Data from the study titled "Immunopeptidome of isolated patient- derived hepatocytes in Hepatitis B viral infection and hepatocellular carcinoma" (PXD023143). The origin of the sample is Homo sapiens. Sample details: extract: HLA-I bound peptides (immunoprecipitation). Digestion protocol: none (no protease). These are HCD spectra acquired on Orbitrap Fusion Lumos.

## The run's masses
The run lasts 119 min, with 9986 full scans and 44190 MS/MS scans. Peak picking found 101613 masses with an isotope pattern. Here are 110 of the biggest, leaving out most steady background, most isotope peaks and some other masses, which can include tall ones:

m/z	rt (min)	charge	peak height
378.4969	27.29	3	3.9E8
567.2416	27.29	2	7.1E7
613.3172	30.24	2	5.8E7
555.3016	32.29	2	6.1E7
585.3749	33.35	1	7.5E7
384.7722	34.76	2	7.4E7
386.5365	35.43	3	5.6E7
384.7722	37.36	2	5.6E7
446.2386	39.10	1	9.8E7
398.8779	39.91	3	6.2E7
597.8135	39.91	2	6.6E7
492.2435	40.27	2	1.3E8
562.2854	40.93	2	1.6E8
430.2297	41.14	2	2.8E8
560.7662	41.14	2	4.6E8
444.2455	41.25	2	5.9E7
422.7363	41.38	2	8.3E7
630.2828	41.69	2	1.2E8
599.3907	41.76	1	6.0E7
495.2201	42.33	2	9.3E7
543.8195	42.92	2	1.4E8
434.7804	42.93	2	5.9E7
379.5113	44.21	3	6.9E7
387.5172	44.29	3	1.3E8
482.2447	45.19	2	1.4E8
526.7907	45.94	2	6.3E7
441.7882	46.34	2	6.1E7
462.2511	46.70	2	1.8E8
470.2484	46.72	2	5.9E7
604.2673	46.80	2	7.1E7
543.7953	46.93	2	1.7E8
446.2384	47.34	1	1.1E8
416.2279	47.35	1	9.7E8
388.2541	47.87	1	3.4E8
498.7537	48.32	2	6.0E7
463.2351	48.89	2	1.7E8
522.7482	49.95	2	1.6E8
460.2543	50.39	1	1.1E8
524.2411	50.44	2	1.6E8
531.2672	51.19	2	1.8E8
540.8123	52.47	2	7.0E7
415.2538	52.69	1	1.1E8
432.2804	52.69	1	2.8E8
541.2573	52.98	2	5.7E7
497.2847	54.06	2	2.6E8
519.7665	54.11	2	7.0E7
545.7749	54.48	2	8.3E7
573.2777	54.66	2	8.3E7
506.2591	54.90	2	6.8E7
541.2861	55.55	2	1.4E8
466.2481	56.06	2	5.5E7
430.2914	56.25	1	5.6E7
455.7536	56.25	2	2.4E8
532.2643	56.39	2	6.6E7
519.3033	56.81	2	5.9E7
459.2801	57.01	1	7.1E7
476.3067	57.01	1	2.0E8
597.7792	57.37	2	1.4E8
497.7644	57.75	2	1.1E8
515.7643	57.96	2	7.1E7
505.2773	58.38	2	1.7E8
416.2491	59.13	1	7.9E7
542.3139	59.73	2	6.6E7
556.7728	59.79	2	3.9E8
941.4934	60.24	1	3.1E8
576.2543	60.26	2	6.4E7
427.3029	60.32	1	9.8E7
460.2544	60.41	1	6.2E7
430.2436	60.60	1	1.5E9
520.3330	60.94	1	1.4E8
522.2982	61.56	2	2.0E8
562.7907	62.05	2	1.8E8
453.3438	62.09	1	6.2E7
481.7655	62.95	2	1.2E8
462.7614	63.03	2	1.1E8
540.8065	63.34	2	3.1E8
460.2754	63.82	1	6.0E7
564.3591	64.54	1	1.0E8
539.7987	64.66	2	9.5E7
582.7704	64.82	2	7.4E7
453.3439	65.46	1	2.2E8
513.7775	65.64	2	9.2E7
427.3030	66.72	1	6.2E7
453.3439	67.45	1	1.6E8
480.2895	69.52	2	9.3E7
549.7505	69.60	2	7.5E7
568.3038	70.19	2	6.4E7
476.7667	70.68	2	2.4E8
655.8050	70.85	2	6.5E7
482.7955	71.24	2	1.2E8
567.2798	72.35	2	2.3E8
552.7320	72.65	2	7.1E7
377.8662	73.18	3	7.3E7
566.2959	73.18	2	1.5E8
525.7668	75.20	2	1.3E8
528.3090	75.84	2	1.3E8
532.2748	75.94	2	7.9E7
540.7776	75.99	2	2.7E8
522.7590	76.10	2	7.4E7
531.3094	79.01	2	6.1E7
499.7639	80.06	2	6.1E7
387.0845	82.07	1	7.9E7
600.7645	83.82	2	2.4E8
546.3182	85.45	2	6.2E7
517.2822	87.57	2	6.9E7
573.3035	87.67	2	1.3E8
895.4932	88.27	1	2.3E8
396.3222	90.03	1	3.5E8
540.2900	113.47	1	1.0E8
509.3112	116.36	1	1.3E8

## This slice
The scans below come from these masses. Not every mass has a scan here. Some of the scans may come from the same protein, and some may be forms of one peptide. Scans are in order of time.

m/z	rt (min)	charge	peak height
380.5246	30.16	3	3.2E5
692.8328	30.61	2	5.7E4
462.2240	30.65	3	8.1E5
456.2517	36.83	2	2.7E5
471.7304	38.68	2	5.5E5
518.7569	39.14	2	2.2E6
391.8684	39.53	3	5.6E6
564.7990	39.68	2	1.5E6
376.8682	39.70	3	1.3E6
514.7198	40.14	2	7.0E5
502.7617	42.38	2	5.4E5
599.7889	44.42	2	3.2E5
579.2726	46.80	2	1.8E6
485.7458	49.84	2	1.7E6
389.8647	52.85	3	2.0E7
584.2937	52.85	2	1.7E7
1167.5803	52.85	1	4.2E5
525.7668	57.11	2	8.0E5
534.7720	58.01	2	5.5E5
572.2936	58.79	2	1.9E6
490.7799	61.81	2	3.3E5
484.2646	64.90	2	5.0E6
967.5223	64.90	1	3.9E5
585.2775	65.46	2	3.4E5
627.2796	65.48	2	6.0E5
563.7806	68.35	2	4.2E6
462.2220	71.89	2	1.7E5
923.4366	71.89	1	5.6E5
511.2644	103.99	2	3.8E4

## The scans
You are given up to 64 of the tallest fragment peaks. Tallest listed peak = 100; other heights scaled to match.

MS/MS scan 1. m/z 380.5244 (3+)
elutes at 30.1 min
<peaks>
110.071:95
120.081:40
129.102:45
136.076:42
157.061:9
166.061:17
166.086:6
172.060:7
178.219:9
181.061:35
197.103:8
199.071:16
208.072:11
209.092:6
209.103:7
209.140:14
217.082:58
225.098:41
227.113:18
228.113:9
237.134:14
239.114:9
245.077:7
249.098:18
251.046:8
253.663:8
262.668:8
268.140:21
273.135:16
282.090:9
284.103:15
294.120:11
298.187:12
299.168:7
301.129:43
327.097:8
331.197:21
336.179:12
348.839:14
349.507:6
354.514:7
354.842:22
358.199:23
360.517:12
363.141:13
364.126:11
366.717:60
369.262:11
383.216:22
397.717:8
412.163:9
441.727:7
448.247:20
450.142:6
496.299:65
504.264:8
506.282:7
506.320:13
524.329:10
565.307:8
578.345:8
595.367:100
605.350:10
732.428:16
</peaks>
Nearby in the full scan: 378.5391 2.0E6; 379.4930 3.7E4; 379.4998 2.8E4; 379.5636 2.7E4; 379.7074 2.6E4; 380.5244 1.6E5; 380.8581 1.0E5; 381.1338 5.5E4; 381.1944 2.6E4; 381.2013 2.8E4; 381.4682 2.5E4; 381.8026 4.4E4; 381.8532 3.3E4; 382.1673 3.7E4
Proposed peptide: DEYHVIRHA, high
Marked peaks: 227.113 y2, 383.216 y3, 496.299 y4, 595.367 y5, 298.187 y5²⁺, 732.428 y6, 366.717 y6²⁺, 448.247 y7²⁺, 299.168 y7³⁺, 245.077 b2, 209.103 y2-H2O, 578.345 y5-NH3, 358.199 y6-NH3²⁺, 217.082 a2, 209.140 int. HV-CO, 237.134 int. HV, 273.135 int. YH-CO, 301.129 int. YH, 369.262 int. VIR, 506.320 int. HVIR, 110.071 Imm-H, 136.076 Imm-Y

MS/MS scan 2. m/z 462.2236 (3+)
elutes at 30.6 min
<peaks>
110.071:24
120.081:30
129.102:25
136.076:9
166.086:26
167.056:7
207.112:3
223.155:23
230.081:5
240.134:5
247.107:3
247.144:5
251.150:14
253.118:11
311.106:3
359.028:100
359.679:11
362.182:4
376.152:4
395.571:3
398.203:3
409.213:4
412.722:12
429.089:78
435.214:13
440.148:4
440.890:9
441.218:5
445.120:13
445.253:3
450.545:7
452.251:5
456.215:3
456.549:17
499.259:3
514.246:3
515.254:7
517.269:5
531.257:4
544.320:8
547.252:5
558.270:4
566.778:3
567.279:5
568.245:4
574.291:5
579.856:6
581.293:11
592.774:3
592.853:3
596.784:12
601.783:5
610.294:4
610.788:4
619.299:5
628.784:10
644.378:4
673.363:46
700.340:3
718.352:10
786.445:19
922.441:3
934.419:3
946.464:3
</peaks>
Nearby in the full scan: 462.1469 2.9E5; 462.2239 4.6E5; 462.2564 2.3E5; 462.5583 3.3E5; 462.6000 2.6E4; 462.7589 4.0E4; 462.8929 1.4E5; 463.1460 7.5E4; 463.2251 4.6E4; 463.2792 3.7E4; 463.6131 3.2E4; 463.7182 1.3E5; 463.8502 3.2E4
Proposed peptide: KYM[+15.9949]EVHEKASF, high
Marked peaks: 166.086 y1, 253.118 y2, 452.251 y4, 581.293 y5, 718.352 y6, 359.679 y6²⁺, 409.213 y7²⁺, 946.464 y8, 547.252 y9²⁺, 628.784 y10²⁺, 568.245 b4, 531.257 b8²⁺, 566.778 b9²⁺, 610.294 b10²⁺, 700.340 y6-H2O, 515.254 y9-CH4SO²⁺, 596.784 y10-CH4SO²⁺, 601.783 b10-NH3²⁺, 440.890 precursor-CH4SO³⁺, 456.549 precursor-NH3³⁺, 376.152 int. M[+15.9949]EV, 440.148 int. YM[+15.9949]E, 110.071 Imm-H, 120.081 Imm-F, 136.076 Imm-Y

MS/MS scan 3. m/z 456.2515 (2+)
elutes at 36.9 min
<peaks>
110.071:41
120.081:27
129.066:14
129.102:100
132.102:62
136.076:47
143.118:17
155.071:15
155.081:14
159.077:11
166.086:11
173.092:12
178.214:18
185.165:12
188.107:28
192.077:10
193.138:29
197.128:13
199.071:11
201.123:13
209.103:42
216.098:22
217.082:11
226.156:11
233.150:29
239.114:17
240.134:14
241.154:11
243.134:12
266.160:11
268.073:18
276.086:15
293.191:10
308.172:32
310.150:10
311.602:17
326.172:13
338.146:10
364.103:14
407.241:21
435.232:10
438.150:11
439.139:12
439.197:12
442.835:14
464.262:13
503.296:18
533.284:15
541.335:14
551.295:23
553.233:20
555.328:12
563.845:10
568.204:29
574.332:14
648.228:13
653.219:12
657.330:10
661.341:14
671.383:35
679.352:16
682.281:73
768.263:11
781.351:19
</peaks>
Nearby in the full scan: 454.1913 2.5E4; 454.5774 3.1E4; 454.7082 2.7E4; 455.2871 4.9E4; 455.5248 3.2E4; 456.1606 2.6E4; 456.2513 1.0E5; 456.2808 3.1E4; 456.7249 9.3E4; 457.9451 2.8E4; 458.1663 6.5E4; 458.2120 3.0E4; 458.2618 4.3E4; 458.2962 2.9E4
Proposed peptide: AHVVGSQTL, high
Marked peaks: 132.102 y1, 233.150 y2, 209.103 b2, 308.172 b3, 407.241 b4, 464.262 b5, 551.295 b6, 679.352 b7, 533.284 b6-H2O, 661.341 b7-H2O, 110.071 Imm-H

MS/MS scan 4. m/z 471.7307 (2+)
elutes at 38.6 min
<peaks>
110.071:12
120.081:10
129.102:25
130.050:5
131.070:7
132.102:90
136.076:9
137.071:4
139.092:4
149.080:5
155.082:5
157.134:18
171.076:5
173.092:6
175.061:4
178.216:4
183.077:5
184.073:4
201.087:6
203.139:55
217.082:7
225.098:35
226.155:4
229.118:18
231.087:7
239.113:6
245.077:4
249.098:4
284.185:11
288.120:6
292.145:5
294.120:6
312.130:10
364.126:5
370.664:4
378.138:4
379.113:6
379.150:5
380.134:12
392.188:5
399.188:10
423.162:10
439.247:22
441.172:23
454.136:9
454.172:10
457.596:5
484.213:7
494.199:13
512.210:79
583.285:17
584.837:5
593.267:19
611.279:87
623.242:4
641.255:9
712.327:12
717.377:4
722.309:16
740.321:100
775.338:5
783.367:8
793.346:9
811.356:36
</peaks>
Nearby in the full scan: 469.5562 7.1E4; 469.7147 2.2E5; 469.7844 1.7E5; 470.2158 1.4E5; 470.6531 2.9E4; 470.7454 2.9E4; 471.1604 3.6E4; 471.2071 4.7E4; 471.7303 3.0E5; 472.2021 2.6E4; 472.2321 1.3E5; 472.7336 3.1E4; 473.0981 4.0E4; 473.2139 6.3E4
Proposed peptide: SHSEAVEAI, high
Marked peaks: 132.102 y1, 203.139 y2, 225.098 b2, 312.130 b3, 441.172 b4, 512.210 b5, 611.279 b6, 740.321 b7, 370.664 b7²⁺, 811.356 b8, 294.120 b3-H2O, 423.162 b4-H2O, 494.199 b5-H2O, 593.267 b6-H2O, 722.309 b7-H2O, 793.346 b8-H2O, 484.213 a5, 583.285 a6, 712.327 a7, 783.367 a8, 173.092 int. EA-CO, 183.077 int. EA-H2O, 201.087 int. EA, 217.082 int. SE, 229.118 int. VE, 288.120 int. SEA, 110.071 Imm-H

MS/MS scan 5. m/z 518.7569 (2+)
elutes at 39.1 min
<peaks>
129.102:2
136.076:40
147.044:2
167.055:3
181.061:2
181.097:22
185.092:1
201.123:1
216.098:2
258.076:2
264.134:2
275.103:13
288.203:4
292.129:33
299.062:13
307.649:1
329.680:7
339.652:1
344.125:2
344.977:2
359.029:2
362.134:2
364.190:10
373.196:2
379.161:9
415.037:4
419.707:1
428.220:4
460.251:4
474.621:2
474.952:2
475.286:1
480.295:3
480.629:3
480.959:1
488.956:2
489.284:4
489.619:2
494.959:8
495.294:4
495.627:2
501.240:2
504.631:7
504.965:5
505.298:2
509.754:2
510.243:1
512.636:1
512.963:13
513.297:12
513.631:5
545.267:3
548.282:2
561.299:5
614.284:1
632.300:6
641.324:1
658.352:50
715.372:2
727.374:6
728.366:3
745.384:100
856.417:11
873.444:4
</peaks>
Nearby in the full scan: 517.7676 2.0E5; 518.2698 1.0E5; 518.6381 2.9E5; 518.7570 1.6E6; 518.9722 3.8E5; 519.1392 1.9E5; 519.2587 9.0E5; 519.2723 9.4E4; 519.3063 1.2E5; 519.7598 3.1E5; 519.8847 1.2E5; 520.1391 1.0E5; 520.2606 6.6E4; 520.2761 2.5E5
Proposed peptide: YQSPTGDRI, high
Marked peaks: 288.203 y2, 460.251 y4, 561.299 y5, 658.352 y6, 329.680 y6²⁺, 745.384 y7, 373.196 y7²⁺, 873.444 y8, 292.129 b2, 379.161 b3, 641.324 y6-NH3, 727.374 y7-H2O, 364.190 y7-H2O²⁺, 856.417 y8-NH3, 428.220 y8-H2O²⁺, 275.103 b2-NH3, 362.134 b3-NH3, 264.134 a2, 509.754 precursor-H2O²⁺, 510.243 precursor-NH3²⁺, 185.092 int. SP, 216.098 int. QS, 136.076 Imm-Y

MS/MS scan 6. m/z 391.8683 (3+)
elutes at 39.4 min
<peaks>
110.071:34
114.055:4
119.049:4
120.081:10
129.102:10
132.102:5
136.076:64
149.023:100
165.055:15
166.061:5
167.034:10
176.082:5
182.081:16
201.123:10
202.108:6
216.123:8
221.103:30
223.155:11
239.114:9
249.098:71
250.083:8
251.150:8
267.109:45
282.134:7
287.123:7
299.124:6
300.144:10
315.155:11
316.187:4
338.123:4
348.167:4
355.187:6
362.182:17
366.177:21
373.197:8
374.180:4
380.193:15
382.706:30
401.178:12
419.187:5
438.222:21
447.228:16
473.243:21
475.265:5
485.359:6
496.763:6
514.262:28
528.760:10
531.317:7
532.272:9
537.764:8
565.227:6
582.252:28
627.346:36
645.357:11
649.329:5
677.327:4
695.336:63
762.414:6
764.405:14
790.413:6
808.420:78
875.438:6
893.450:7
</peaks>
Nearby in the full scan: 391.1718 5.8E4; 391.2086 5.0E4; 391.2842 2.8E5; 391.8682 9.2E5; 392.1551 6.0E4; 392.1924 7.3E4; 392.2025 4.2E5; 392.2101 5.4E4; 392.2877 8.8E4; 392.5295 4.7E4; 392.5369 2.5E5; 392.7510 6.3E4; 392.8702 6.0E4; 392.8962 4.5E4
Proposed peptide: VEHIIREDY, high
Marked peaks: 182.081 y1, 582.252 y4, 695.336 y5, 808.420 y6, 473.243 y7²⁺, 537.764 y8²⁺, 366.177 b3, 496.763 b8²⁺, 565.227 y4-NH3, 677.327 y5-H2O, 790.413 y6-H2O, 528.760 y8-H2O²⁺, 201.123 a2, 362.182 int. EHI-H2O, 380.193 int. EHI, 401.178 int. RED, 514.262 int. IRED, 110.071 Imm-H, 136.076 Imm-Y

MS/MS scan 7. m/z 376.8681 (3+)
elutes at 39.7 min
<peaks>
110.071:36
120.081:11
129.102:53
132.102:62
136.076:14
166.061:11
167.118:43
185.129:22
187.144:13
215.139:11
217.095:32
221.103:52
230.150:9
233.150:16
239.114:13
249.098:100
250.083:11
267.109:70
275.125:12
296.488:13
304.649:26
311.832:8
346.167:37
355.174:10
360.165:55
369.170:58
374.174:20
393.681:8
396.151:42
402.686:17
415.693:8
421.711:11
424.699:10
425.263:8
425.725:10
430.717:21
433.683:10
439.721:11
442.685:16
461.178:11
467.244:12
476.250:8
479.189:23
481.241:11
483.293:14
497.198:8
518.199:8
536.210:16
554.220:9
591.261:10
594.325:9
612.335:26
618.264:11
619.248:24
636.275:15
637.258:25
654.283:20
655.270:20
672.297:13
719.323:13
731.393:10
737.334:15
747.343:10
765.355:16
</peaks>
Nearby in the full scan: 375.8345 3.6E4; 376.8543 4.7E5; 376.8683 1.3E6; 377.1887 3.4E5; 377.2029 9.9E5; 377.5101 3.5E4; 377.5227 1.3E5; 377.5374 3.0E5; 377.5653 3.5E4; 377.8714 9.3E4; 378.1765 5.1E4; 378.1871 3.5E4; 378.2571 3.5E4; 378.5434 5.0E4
Proposed peptide: EHETGTKITI, high
Marked peaks: 132.102 y1, 233.150 y2, 267.109 b2, 396.151 b3, 497.198 b4, 554.220 b5, 655.270 b6, 215.139 y2-H2O, 479.189 b4-H2O, 536.210 b5-H2O, 637.258 b6-H2O, 765.355 b7-H2O, 439.721 b8-H2O²⁺, 239.114 a2, 110.071 Imm-H

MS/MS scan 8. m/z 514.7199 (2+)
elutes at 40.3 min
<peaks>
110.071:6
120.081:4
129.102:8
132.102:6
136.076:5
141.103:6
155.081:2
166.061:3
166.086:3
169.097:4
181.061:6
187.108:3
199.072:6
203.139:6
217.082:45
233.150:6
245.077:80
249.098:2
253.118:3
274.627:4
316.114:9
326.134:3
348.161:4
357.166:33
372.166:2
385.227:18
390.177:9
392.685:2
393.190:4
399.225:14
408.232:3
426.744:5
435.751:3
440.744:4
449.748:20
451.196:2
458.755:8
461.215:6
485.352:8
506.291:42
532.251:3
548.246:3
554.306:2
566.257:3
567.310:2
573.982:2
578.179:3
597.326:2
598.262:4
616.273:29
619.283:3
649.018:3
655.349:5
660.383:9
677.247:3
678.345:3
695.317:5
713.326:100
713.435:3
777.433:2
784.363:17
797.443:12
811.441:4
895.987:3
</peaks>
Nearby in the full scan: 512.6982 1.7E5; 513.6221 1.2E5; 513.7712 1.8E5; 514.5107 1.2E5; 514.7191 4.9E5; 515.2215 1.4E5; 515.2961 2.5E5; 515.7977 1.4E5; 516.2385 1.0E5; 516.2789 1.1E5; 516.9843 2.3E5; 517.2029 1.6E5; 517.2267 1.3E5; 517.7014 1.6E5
Proposed peptide: DEAPPEHSF, high
Marked peaks: 166.086 y1, 253.118 y2, 390.177 y3, 616.273 y5, 713.326 y6, 357.166 y6²⁺, 784.363 y7, 392.685 y7²⁺, 245.077 b2, 316.114 b3, 372.166 y3-H2O, 598.262 y5-H2O, 695.317 y6-H2O, 348.161 y6-H2O²⁺, 217.082 a2, 141.103 int. AP-CO, 169.097 int. AP, 451.196 int. PEHS, 461.215 int. PPEH, 548.246 int. PPEHS, 110.071 Imm-H, 120.081 Imm-F

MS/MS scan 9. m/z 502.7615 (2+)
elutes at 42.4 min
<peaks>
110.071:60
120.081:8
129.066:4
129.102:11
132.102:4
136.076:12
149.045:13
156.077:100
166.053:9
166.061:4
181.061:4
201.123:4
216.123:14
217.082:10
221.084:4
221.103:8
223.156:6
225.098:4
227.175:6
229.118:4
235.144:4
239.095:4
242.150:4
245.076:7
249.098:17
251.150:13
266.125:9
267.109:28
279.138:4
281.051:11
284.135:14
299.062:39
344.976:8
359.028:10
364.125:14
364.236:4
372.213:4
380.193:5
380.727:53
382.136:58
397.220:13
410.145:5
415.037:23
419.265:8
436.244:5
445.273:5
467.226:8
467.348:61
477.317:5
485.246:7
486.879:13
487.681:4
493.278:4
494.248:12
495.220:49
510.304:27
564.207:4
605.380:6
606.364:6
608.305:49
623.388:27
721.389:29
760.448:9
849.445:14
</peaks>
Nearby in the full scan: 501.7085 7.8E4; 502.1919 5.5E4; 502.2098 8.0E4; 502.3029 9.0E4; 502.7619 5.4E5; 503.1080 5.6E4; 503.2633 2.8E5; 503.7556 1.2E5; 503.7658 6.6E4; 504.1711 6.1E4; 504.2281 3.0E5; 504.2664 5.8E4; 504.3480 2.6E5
Proposed peptide: DEHLLIQH, high
Marked peaks: 156.077 y1, 284.135 y2, 397.220 y3, 510.304 y4, 623.388 y5, 760.448 y6, 380.727 y6²⁺, 245.076 b2, 382.136 b3, 495.220 b4, 608.305 b5, 721.389 b6, 849.445 b7, 266.125 y2-H2O, 267.109 y2-NH3, 380.193 y3-NH3, 493.278 y4-NH3, 606.364 y5-NH3, 372.213 y6-NH3²⁺, 436.244 y7-H2O²⁺, 364.125 b3-H2O, 217.082 a2, 467.226 a4, 494.248 precursor-NH3²⁺, 223.156 int. HL-CO, 227.175 int. LL, 242.150 int. IQ, 251.150 int. HL, 364.236 int. HLL, 477.317 int. HLLI, 110.071 Imm-H

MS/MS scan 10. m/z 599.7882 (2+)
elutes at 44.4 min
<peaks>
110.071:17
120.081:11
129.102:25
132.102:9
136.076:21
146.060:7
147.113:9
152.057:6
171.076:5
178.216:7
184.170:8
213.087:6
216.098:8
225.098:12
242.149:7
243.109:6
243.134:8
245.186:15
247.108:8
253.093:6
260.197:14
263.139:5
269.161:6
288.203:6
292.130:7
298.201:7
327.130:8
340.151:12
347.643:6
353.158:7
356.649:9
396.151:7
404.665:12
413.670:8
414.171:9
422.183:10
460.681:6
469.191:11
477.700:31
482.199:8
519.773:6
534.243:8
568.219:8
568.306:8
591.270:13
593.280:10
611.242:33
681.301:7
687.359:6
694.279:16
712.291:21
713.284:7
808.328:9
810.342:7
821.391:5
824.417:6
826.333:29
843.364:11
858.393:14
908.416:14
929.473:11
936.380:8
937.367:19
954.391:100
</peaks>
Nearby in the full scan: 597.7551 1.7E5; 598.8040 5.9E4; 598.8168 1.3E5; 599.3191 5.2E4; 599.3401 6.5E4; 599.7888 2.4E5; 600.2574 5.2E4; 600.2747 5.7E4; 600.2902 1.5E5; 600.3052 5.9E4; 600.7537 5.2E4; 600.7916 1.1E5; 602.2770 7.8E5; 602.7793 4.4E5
Proposed peptide: SHQEETNQLL, high
Marked peaks: 132.102 y1, 245.186 y2, 225.098 b2, 353.158 b3, 482.199 b4, 611.242 b5, 712.291 b6, 356.649 b6²⁺, 826.333 b7, 413.670 b7²⁺, 954.391 b8, 477.700 b8²⁺, 534.243 b9²⁺, 694.279 b6-H2O, 347.643 b6-H2O²⁺, 808.328 b7-H2O, 404.665 b7-H2O²⁺, 936.380 b8-H2O, 937.367 b8-NH3, 469.191 b8-NH3²⁺, 591.270 precursor-NH3²⁺, 216.098 int. TN, 242.149 int. QL, 243.109 int. NQ, 110.071 Imm-H

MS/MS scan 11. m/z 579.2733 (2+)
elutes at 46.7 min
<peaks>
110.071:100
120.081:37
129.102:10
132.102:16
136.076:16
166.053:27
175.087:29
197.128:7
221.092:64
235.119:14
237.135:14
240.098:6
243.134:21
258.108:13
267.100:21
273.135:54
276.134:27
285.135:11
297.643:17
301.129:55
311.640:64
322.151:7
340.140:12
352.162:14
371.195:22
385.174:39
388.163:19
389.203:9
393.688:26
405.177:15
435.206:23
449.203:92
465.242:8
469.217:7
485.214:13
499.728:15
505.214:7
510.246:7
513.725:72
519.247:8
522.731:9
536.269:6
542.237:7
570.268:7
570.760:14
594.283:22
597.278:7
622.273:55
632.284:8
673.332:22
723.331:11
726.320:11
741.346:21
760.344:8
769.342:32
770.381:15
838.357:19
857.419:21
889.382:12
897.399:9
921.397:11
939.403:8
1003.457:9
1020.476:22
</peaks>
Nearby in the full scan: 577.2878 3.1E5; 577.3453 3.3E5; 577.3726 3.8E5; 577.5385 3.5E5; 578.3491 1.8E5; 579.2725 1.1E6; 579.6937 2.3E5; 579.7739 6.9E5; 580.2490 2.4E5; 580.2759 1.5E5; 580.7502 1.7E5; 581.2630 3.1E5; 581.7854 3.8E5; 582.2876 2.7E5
Proposed peptide: HYSPHFQEI, high
Marked peaks: 132.102 y1, 389.203 y3, 536.269 y4, 673.332 y5, 770.381 y6, 857.419 y7, 1020.476 y8, 301.129 b2, 388.163 b3, 485.214 b4, 622.273 b5, 311.640 b5²⁺, 769.342 b6, 385.174 b6²⁺, 897.399 b7, 449.203 b7²⁺, 513.725 b8²⁺, 243.134 y2-H2O, 371.195 y3-H2O, 519.247 y4-NH3, 1003.457 y8-NH3, 505.214 b8-NH3²⁺, 273.135 a2, 594.283 a5, 741.346 a6, 570.268 precursor-H2O²⁺, 570.760 precursor-NH3²⁺, 235.119 int. PH, 240.098 int. QE-H2O, 258.108 int. QE, 276.134 int. FQ, 285.135 int. HF, 322.151 int. SPH, 405.177 int. FQE, 469.217 int. SPHF, 510.246 int. PHFQ, 542.237 int. HFQE, 110.071 Imm-H, 120.081 Imm-F, 136.076 Imm-Y

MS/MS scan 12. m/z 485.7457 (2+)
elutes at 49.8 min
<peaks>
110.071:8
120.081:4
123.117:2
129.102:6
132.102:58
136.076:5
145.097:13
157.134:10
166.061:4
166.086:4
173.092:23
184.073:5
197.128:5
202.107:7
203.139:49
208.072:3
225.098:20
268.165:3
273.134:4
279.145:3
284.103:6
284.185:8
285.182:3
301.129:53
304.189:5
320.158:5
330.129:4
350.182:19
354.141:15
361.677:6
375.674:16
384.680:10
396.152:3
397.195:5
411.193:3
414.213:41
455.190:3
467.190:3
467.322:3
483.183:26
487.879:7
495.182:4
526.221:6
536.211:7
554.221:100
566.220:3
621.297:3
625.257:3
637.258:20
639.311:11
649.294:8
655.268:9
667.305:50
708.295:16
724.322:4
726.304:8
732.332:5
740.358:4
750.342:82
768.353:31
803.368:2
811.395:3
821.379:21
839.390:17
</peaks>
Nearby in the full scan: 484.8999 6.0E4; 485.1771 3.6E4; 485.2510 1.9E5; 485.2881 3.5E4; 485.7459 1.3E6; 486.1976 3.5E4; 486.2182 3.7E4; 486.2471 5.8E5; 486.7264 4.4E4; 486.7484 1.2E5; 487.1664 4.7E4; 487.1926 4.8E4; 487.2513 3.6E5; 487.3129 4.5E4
Proposed peptide: SHEEAITAL, high
Marked peaks: 132.102 y1, 203.139 y2, 304.189 y3, 225.098 b2, 354.141 b3, 483.183 b4, 554.221 b5, 667.305 b6, 768.353 b7, 384.680 b7²⁺, 839.390 b8, 536.211 b5-H2O, 649.294 b6-H2O, 750.342 b7-H2O, 375.674 b7-H2O²⁺, 821.379 b8-H2O, 411.193 b8-H2O²⁺, 455.190 a4, 639.311 a6, 740.358 a7, 811.395 a8, 145.097 int. TA-CO, 173.092 int. TA, 330.129 int. EEA, 396.152 int. HEE, 467.190 int. HEEA, 110.071 Imm-H

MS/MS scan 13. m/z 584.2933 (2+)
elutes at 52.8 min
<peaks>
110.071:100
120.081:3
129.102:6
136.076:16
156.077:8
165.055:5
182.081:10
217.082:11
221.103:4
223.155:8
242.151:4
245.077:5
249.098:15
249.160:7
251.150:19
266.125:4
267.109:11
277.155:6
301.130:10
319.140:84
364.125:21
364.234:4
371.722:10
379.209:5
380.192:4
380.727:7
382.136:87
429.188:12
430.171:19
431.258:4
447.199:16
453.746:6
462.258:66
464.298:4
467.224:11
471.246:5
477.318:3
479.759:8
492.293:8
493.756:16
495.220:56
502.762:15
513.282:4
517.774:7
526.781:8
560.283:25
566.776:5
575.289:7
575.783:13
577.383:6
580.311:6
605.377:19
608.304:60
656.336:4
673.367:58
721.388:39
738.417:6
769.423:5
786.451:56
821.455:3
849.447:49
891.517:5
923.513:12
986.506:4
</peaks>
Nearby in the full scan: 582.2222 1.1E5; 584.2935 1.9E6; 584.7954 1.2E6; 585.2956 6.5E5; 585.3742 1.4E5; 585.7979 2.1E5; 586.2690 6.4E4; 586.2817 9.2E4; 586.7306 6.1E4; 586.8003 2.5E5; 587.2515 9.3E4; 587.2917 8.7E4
Relative to scan 9, the neutral mass is about 163.06 Da heavier. Recurring here: that scan's b2, b3, b4, b5, b6 and b7. Shifted by that mass: scan 9's y1 to 319.140 (y2 here), y2 to 447.199 (y3 here), y3 to 560.283 (y4 here), y4 to 673.367 (y5 here), y5 to 786.451 (y6 here).
Proposed peptide: DEHLLIQHY, high
Marked peaks: 182.081 y1, 319.140 y2, 447.199 y3, 560.283 y4, 673.367 y5, 786.451 y6, 923.513 y7, 462.258 y7²⁺, 526.781 y8²⁺, 245.077 b2, 382.136 b3, 495.220 b4, 608.304 b5, 721.388 b6, 849.447 b7, 986.506 b8, 493.756 b8²⁺, 301.130 y2-H2O, 429.188 y3-H2O, 430.171 y3-NH3, 656.336 y5-NH3, 769.423 y6-NH3, 453.746 y7-NH3²⁺, 517.774 y8-H2O²⁺, 364.125 b3-H2O, 217.082 a2, 467.224 a4, 580.311 a5, 821.455 a7, 575.289 precursor-H2O²⁺, 575.783 precursor-NH3²⁺, 223.155 int. HL-CO, 242.151 int. IQ, 249.098 int. EH-H2O, 251.150 int. HL, 266.125 int. QH, 267.109 int. EH, 364.234 int. HLL, 379.209 int. IQH, 380.192 int. EHL, 477.318 int. HLLI, 492.293 int. LIQH, 110.071 Imm-H, 136.076 Imm-Y

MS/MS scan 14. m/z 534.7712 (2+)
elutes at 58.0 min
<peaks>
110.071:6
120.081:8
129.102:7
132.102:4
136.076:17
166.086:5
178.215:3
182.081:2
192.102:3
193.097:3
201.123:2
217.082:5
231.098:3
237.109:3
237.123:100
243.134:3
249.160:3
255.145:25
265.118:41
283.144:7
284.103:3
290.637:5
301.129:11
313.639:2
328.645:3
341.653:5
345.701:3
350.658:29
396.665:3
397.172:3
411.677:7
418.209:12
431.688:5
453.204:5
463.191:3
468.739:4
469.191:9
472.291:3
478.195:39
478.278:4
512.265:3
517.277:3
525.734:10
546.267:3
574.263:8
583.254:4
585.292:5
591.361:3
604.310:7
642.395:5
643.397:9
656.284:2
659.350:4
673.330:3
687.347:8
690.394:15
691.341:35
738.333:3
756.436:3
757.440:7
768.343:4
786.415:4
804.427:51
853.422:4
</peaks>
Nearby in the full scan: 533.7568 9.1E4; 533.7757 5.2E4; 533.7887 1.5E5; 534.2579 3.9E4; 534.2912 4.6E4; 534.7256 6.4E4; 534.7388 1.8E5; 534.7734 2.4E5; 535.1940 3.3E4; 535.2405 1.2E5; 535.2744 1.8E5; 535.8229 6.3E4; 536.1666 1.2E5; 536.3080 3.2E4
Proposed peptide: TYISSVYHV, high
Marked peaks: 255.145 y2, 418.209 y3, 517.277 y4, 604.310 y5, 691.341 y6, 804.427 y7, 265.118 b2, 673.330 y6-H2O, 786.415 y7-H2O, 237.123 a2, 201.123 int. IS, 301.129 int. YH, 110.071 Imm-H, 136.076 Imm-Y

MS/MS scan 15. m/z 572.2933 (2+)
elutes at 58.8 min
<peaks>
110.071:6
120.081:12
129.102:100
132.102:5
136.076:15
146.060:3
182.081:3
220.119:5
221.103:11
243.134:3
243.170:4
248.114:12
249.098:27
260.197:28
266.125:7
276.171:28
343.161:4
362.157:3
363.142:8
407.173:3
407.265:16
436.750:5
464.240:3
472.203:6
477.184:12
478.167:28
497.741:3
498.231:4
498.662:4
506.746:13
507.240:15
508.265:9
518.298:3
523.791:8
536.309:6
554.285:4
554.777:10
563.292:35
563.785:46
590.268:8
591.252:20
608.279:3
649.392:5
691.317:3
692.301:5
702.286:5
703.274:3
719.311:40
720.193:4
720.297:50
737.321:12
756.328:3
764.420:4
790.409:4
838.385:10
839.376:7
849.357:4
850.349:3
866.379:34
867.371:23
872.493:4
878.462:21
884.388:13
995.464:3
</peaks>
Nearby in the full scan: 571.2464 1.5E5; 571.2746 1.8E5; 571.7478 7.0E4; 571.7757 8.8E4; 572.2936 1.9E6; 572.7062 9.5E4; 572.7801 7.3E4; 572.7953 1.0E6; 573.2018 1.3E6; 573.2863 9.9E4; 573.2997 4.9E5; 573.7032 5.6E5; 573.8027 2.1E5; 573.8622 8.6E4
Proposed peptide: QHNDLEFKL, high
Marked peaks: 132.102 y1, 260.197 y2, 407.265 y3, 536.309 y4, 649.392 y5, 764.420 y6, 878.462 y7, 508.265 y8²⁺, 266.125 b2, 608.279 b5, 737.321 b6, 884.388 b7, 506.746 b8²⁺, 243.170 y2-NH3, 518.298 y4-H2O, 248.114 b2-H2O, 249.098 b2-NH3, 362.157 b3-H2O, 363.142 b3-NH3, 477.184 b4-H2O, 478.167 b4-NH3, 590.268 b5-H2O, 591.252 b5-NH3, 719.311 b6-H2O, 720.297 b6-NH3, 866.379 b7-H2O, 867.371 b7-NH3, 995.464 b8-NH3, 497.741 b8-H2O²⁺, 498.231 b8-NH3²⁺, 563.292 precursor-H2O²⁺, 563.785 precursor-NH3²⁺, 243.134 int. LE, 276.171 int. FK, 343.161 int. NDL, 472.203 int. NDLE, 110.071 Imm-H, 120.081 Imm-F

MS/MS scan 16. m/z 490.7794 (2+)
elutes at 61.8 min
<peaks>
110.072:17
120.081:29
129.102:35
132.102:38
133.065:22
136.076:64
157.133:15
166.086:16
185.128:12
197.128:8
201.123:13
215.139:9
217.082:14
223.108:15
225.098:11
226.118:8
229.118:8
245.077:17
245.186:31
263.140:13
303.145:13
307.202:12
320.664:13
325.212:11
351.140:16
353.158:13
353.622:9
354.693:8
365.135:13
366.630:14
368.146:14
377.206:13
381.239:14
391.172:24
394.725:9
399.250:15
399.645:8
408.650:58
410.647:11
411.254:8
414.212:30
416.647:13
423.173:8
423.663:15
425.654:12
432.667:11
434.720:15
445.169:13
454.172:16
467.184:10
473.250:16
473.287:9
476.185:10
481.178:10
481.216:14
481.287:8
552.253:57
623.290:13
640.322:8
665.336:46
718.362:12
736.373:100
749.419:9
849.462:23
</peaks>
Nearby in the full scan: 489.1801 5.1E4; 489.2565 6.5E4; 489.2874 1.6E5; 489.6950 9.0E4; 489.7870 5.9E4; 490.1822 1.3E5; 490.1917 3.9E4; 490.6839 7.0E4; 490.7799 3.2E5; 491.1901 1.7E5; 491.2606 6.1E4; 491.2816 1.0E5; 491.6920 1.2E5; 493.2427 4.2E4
Proposed peptide: SHQQAIALL, high
Marked peaks: 132.102 y1, 245.186 y2, 225.098 b2, 353.158 b3, 481.216 b4, 552.253 b5, 665.336 b6, 736.373 b7, 849.462 b8, 718.362 b7-H2O, 110.072 Imm-H

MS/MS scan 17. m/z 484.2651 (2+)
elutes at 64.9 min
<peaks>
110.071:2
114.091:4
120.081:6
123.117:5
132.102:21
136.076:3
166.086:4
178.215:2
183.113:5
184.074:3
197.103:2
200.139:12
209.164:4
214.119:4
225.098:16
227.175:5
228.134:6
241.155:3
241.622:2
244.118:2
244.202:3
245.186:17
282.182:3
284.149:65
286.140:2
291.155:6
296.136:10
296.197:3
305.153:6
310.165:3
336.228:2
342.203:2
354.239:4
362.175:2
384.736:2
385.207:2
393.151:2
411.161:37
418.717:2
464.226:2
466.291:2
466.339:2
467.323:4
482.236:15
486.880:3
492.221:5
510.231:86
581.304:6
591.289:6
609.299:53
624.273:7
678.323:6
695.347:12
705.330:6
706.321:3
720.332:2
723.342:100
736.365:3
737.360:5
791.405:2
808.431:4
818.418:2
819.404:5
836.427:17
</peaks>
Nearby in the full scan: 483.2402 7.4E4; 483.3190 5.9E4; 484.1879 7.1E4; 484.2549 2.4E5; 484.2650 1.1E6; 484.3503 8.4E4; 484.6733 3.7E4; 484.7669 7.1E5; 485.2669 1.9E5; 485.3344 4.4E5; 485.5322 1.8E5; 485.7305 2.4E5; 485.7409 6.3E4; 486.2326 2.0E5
Proposed peptide: SHADVVNLL, high
Marked peaks: 132.102 y1, 245.186 y2, 225.098 b2, 296.136 b3, 411.161 b4, 510.231 b5, 609.299 b6, 305.153 b6²⁺, 723.342 b7, 362.175 b7²⁺, 836.427 b8, 418.717 b8²⁺, 114.091 y1-H2O, 227.175 y2-H2O, 342.203 y3-NH3, 393.151 b4-H2O, 492.221 b5-H2O, 591.289 b6-H2O, 705.330 b7-H2O, 706.321 b7-NH3, 818.418 b8-H2O, 819.404 b8-NH3, 197.103 a2, 482.236 a5, 581.304 a6, 695.347 a7, 808.431 a8, 200.139 int. NL-CO, 214.119 int. VN, 228.134 int. NL, 286.140 int. ADV, 385.207 int. ADVV, 110.071 Imm-H

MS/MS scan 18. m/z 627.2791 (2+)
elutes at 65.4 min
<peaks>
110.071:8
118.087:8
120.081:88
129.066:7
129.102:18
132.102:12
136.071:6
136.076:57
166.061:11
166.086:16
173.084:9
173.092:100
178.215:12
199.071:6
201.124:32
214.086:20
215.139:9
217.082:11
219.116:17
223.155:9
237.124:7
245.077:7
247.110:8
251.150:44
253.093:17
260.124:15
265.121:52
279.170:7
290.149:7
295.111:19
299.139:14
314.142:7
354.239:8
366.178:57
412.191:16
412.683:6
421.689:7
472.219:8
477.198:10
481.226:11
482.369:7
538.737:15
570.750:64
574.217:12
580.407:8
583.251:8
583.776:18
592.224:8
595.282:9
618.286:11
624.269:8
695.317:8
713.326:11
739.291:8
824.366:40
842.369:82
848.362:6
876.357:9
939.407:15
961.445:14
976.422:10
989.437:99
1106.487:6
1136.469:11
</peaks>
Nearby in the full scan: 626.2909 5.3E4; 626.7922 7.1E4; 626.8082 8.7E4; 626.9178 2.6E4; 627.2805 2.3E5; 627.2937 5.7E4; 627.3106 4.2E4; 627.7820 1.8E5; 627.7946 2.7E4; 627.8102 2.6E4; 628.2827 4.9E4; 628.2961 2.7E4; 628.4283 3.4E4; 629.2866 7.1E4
Proposed peptide: IHDPYSEFM[+15.9949]V, high
Marked peaks: 118.087 y1, 265.121 y2, 412.191 y3, 251.150 b2, 366.178 b3, 713.326 b6, 842.369 b7, 421.689 b7²⁺, 989.437 b8, 1136.469 b9, 201.124 y2-CH4SO, 247.110 y2-H2O, 939.407 y8-CH4SO, 695.317 b6-H2O, 824.366 b7-H2O, 412.683 b7-H2O²⁺, 223.155 a2, 961.445 a8, 595.282 precursor-CH4SO²⁺, 199.071 int. SE-H2O, 217.082 int. SE, 253.093 int. HD, 295.111 int. FM[+15.9949], 477.198 int. PYSE, 624.269 int. PYSEF, 110.071 Imm-H, 120.081 Imm-F, 136.076 Imm-Y

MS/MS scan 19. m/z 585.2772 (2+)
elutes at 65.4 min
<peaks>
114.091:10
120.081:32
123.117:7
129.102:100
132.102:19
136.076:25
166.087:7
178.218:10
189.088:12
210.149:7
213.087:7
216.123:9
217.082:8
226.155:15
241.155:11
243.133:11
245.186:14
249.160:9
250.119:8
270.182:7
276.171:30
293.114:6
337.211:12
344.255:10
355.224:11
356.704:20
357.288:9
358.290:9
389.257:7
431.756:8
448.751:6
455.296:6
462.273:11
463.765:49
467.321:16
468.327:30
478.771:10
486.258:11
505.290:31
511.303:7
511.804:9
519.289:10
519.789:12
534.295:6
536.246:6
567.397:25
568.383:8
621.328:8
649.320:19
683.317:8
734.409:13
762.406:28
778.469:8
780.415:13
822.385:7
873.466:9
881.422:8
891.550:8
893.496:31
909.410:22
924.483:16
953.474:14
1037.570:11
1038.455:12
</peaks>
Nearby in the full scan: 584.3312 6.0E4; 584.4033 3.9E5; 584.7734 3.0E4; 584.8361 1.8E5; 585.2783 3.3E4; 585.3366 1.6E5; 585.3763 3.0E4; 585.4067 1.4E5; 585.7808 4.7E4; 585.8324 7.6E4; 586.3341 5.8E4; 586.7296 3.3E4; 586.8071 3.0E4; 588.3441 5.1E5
Proposed peptide: SEYRFPEEL, fairly high
Marked peaks: 132.102 y1, 953.474 y7, 217.082 b2, 536.246 b4, 683.317 b5, 909.410 b7, 1038.455 b8, 114.091 y1-H2O, 243.133 y2-H2O, 189.088 a2, 881.422 a7, 120.081 Imm-F, 136.076 Imm-Y

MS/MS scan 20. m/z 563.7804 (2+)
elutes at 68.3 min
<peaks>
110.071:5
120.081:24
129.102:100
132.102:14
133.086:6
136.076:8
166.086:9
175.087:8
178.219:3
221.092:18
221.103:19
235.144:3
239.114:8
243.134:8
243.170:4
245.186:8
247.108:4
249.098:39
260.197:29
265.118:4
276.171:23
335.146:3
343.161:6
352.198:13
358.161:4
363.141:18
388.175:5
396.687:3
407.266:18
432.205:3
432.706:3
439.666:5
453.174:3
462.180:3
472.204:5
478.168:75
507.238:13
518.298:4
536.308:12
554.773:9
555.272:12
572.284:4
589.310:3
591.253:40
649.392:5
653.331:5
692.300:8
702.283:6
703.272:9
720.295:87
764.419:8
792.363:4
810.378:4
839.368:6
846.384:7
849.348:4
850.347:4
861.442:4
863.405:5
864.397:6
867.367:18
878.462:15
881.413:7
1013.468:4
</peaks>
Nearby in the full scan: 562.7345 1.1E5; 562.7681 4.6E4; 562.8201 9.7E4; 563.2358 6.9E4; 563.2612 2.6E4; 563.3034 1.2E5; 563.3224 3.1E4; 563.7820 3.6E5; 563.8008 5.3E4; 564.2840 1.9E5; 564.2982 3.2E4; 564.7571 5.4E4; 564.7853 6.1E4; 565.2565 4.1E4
Relative to scan 15, the neutral mass is about 17.03 Da lighter. Shared peaks include scan 15's y1, y2, y3, y4, y5, y6 and y7. Moved by the same mass: scan 15's b2 to 249.098, b5 to 591.253, b6 to 720.295, b7 to 867.367.
Proposed peptide: [-17.0265]-QHNDLEFKL, high
Marked peaks: 132.102 y1, 260.197 y2, 407.266 y3, 536.308 y4, 649.392 y5, 764.419 y6, 878.462 y7, 249.098 b2, 363.141 b3, 478.168 b4, 591.253 b5, 720.295 b6, 867.367 b7, 243.170 y2-NH3, 518.298 y4-H2O, 861.442 y7-NH3, 702.283 b6-H2O, 703.272 b6-NH3, 849.348 b7-H2O, 221.103 a2, 335.146 a3, 692.300 a6, 839.368 a7, 554.773 precursor-H2O²⁺, 555.272 precursor-NH3²⁺, 243.134 int. LE, 276.171 int. FK, 343.161 int. NDL, 358.161 int. DLE, 472.204 int. NDLE, 110.071 Imm-H, 120.081 Imm-F

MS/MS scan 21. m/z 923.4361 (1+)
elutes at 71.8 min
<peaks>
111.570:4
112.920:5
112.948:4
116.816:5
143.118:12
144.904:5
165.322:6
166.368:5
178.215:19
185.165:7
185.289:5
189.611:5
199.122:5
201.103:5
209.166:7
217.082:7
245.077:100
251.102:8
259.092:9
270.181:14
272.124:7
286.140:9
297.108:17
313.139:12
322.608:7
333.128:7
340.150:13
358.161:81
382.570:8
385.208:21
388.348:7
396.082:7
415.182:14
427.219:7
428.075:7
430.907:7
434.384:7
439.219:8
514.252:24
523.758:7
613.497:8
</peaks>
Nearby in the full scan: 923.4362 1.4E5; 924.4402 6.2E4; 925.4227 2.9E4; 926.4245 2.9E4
Proposed peptide: DELVGIDY, high
Marked peaks: 297.108 y2, 245.077 b2, 358.161 b3, 514.252 b5, 439.219 b4-H2O, 217.082 a2, 270.181 int. LVG, 286.140 int. GID, 385.208 int. VGID

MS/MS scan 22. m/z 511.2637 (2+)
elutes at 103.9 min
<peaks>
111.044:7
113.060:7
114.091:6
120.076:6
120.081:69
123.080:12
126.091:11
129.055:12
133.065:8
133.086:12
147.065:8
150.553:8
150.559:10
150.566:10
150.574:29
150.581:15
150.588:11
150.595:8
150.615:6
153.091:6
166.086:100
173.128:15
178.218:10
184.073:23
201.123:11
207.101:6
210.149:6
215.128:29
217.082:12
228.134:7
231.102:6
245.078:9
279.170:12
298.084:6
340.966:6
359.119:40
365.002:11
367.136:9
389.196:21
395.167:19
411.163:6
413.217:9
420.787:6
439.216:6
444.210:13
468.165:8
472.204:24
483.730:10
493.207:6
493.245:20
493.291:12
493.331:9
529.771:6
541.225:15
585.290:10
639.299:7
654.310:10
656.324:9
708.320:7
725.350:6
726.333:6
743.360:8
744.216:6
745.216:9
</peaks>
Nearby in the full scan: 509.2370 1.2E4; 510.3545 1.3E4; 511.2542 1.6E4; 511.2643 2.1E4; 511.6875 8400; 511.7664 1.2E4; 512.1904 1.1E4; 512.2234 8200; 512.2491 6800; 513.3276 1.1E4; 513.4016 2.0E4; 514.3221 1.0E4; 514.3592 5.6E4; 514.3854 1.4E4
Proposed peptide: DENILASIF, high
Marked peaks: 166.086 y1, 279.170 y2, 245.078 b2, 359.119 b3, 472.204 b4, 585.290 b5, 656.324 b6, 743.360 b7, 639.299 b6-NH3, 725.350 b7-H2O, 726.333 b7-NH3, 217.082 a2, 444.210 a4, 120.081 Imm-F

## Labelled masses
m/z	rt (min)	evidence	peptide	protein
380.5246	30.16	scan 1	DEYHVIRHA	GCDH
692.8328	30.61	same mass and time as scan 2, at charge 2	KYM[+15.9949]EVHEKASF	PTPN23
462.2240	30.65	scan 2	KYM[+15.9949]EVHEKASF	PTPN23
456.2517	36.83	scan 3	AHVVGSQTL	SHROOM3
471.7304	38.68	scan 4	SHSEAVEAI	PATJ
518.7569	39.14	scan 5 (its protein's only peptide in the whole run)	YQSPTGDRI	MBD1 (rests on one peptide)
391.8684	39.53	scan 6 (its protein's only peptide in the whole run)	VEHIIREDY	IST1 (rests on one peptide)
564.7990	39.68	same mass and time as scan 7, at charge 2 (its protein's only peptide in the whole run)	EHETGTKITI	IGF2BP2 (rests on one peptide)
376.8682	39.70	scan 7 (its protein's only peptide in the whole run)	EHETGTKITI	IGF2BP2 (rests on one peptide)
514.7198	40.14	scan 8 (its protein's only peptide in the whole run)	DEAPPEHSF	SSH2 (rests on one peptide)
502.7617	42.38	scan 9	DEHLLIQH	DMD
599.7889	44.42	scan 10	SHQEETNQLL	GOLGA4
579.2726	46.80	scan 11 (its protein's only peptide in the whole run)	HYSPHFQEI	DBH (rests on one peptide)
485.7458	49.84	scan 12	SHEEAITAL	PATJ
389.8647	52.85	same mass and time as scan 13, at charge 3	DEHLLIQHY	DMD
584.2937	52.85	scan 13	DEHLLIQHY	DMD
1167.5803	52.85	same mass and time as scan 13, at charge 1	DEHLLIQHY	DMD
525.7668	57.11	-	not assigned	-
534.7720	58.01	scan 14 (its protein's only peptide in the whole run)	TYISSVYHV	SLC17A3 (rests on one peptide)
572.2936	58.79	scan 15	QHNDLEFKL	GOLGA4
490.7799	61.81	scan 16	SHQQAIALL	PATJ
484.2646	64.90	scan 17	SHADVVNLL	PATJ
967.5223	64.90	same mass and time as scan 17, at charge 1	SHADVVNLL	PATJ
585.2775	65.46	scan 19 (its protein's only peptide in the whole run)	SEYRFPEEL	EEF1G (rests on one peptide)
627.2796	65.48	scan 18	IHDPYSEFM[+15.9949]V	TUBGCP2
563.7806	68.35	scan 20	[-17.0265]-QHNDLEFKL	GOLGA4
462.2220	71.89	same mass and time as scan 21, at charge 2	DELVGIDY	PLTP
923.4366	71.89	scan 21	DELVGIDY	PLTP
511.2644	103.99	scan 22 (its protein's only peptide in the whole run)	DENILASIF	INPP5B (rests on one peptide)

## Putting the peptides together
- Scans 4, 12, 16 and 17: 4 peptides of InaD-like protein (PATJ, Q8NI35). These scans cover residues 198-206, 1137-1145, 1497-1505 and 1739-1747 of its 1801 residues.
- Scans 9 and 13: 2 peptides of Dystrophin (DMD, P11532). These scans cover residues 3467-3475 of its 3685 residues.
- Scans 10, 15 and 20: 2 peptides of Golgin subfamily A member 4 (GOLGA4, Q13439). These scans cover residues 1924-1932 and 2033-2042 of its 2230 residues.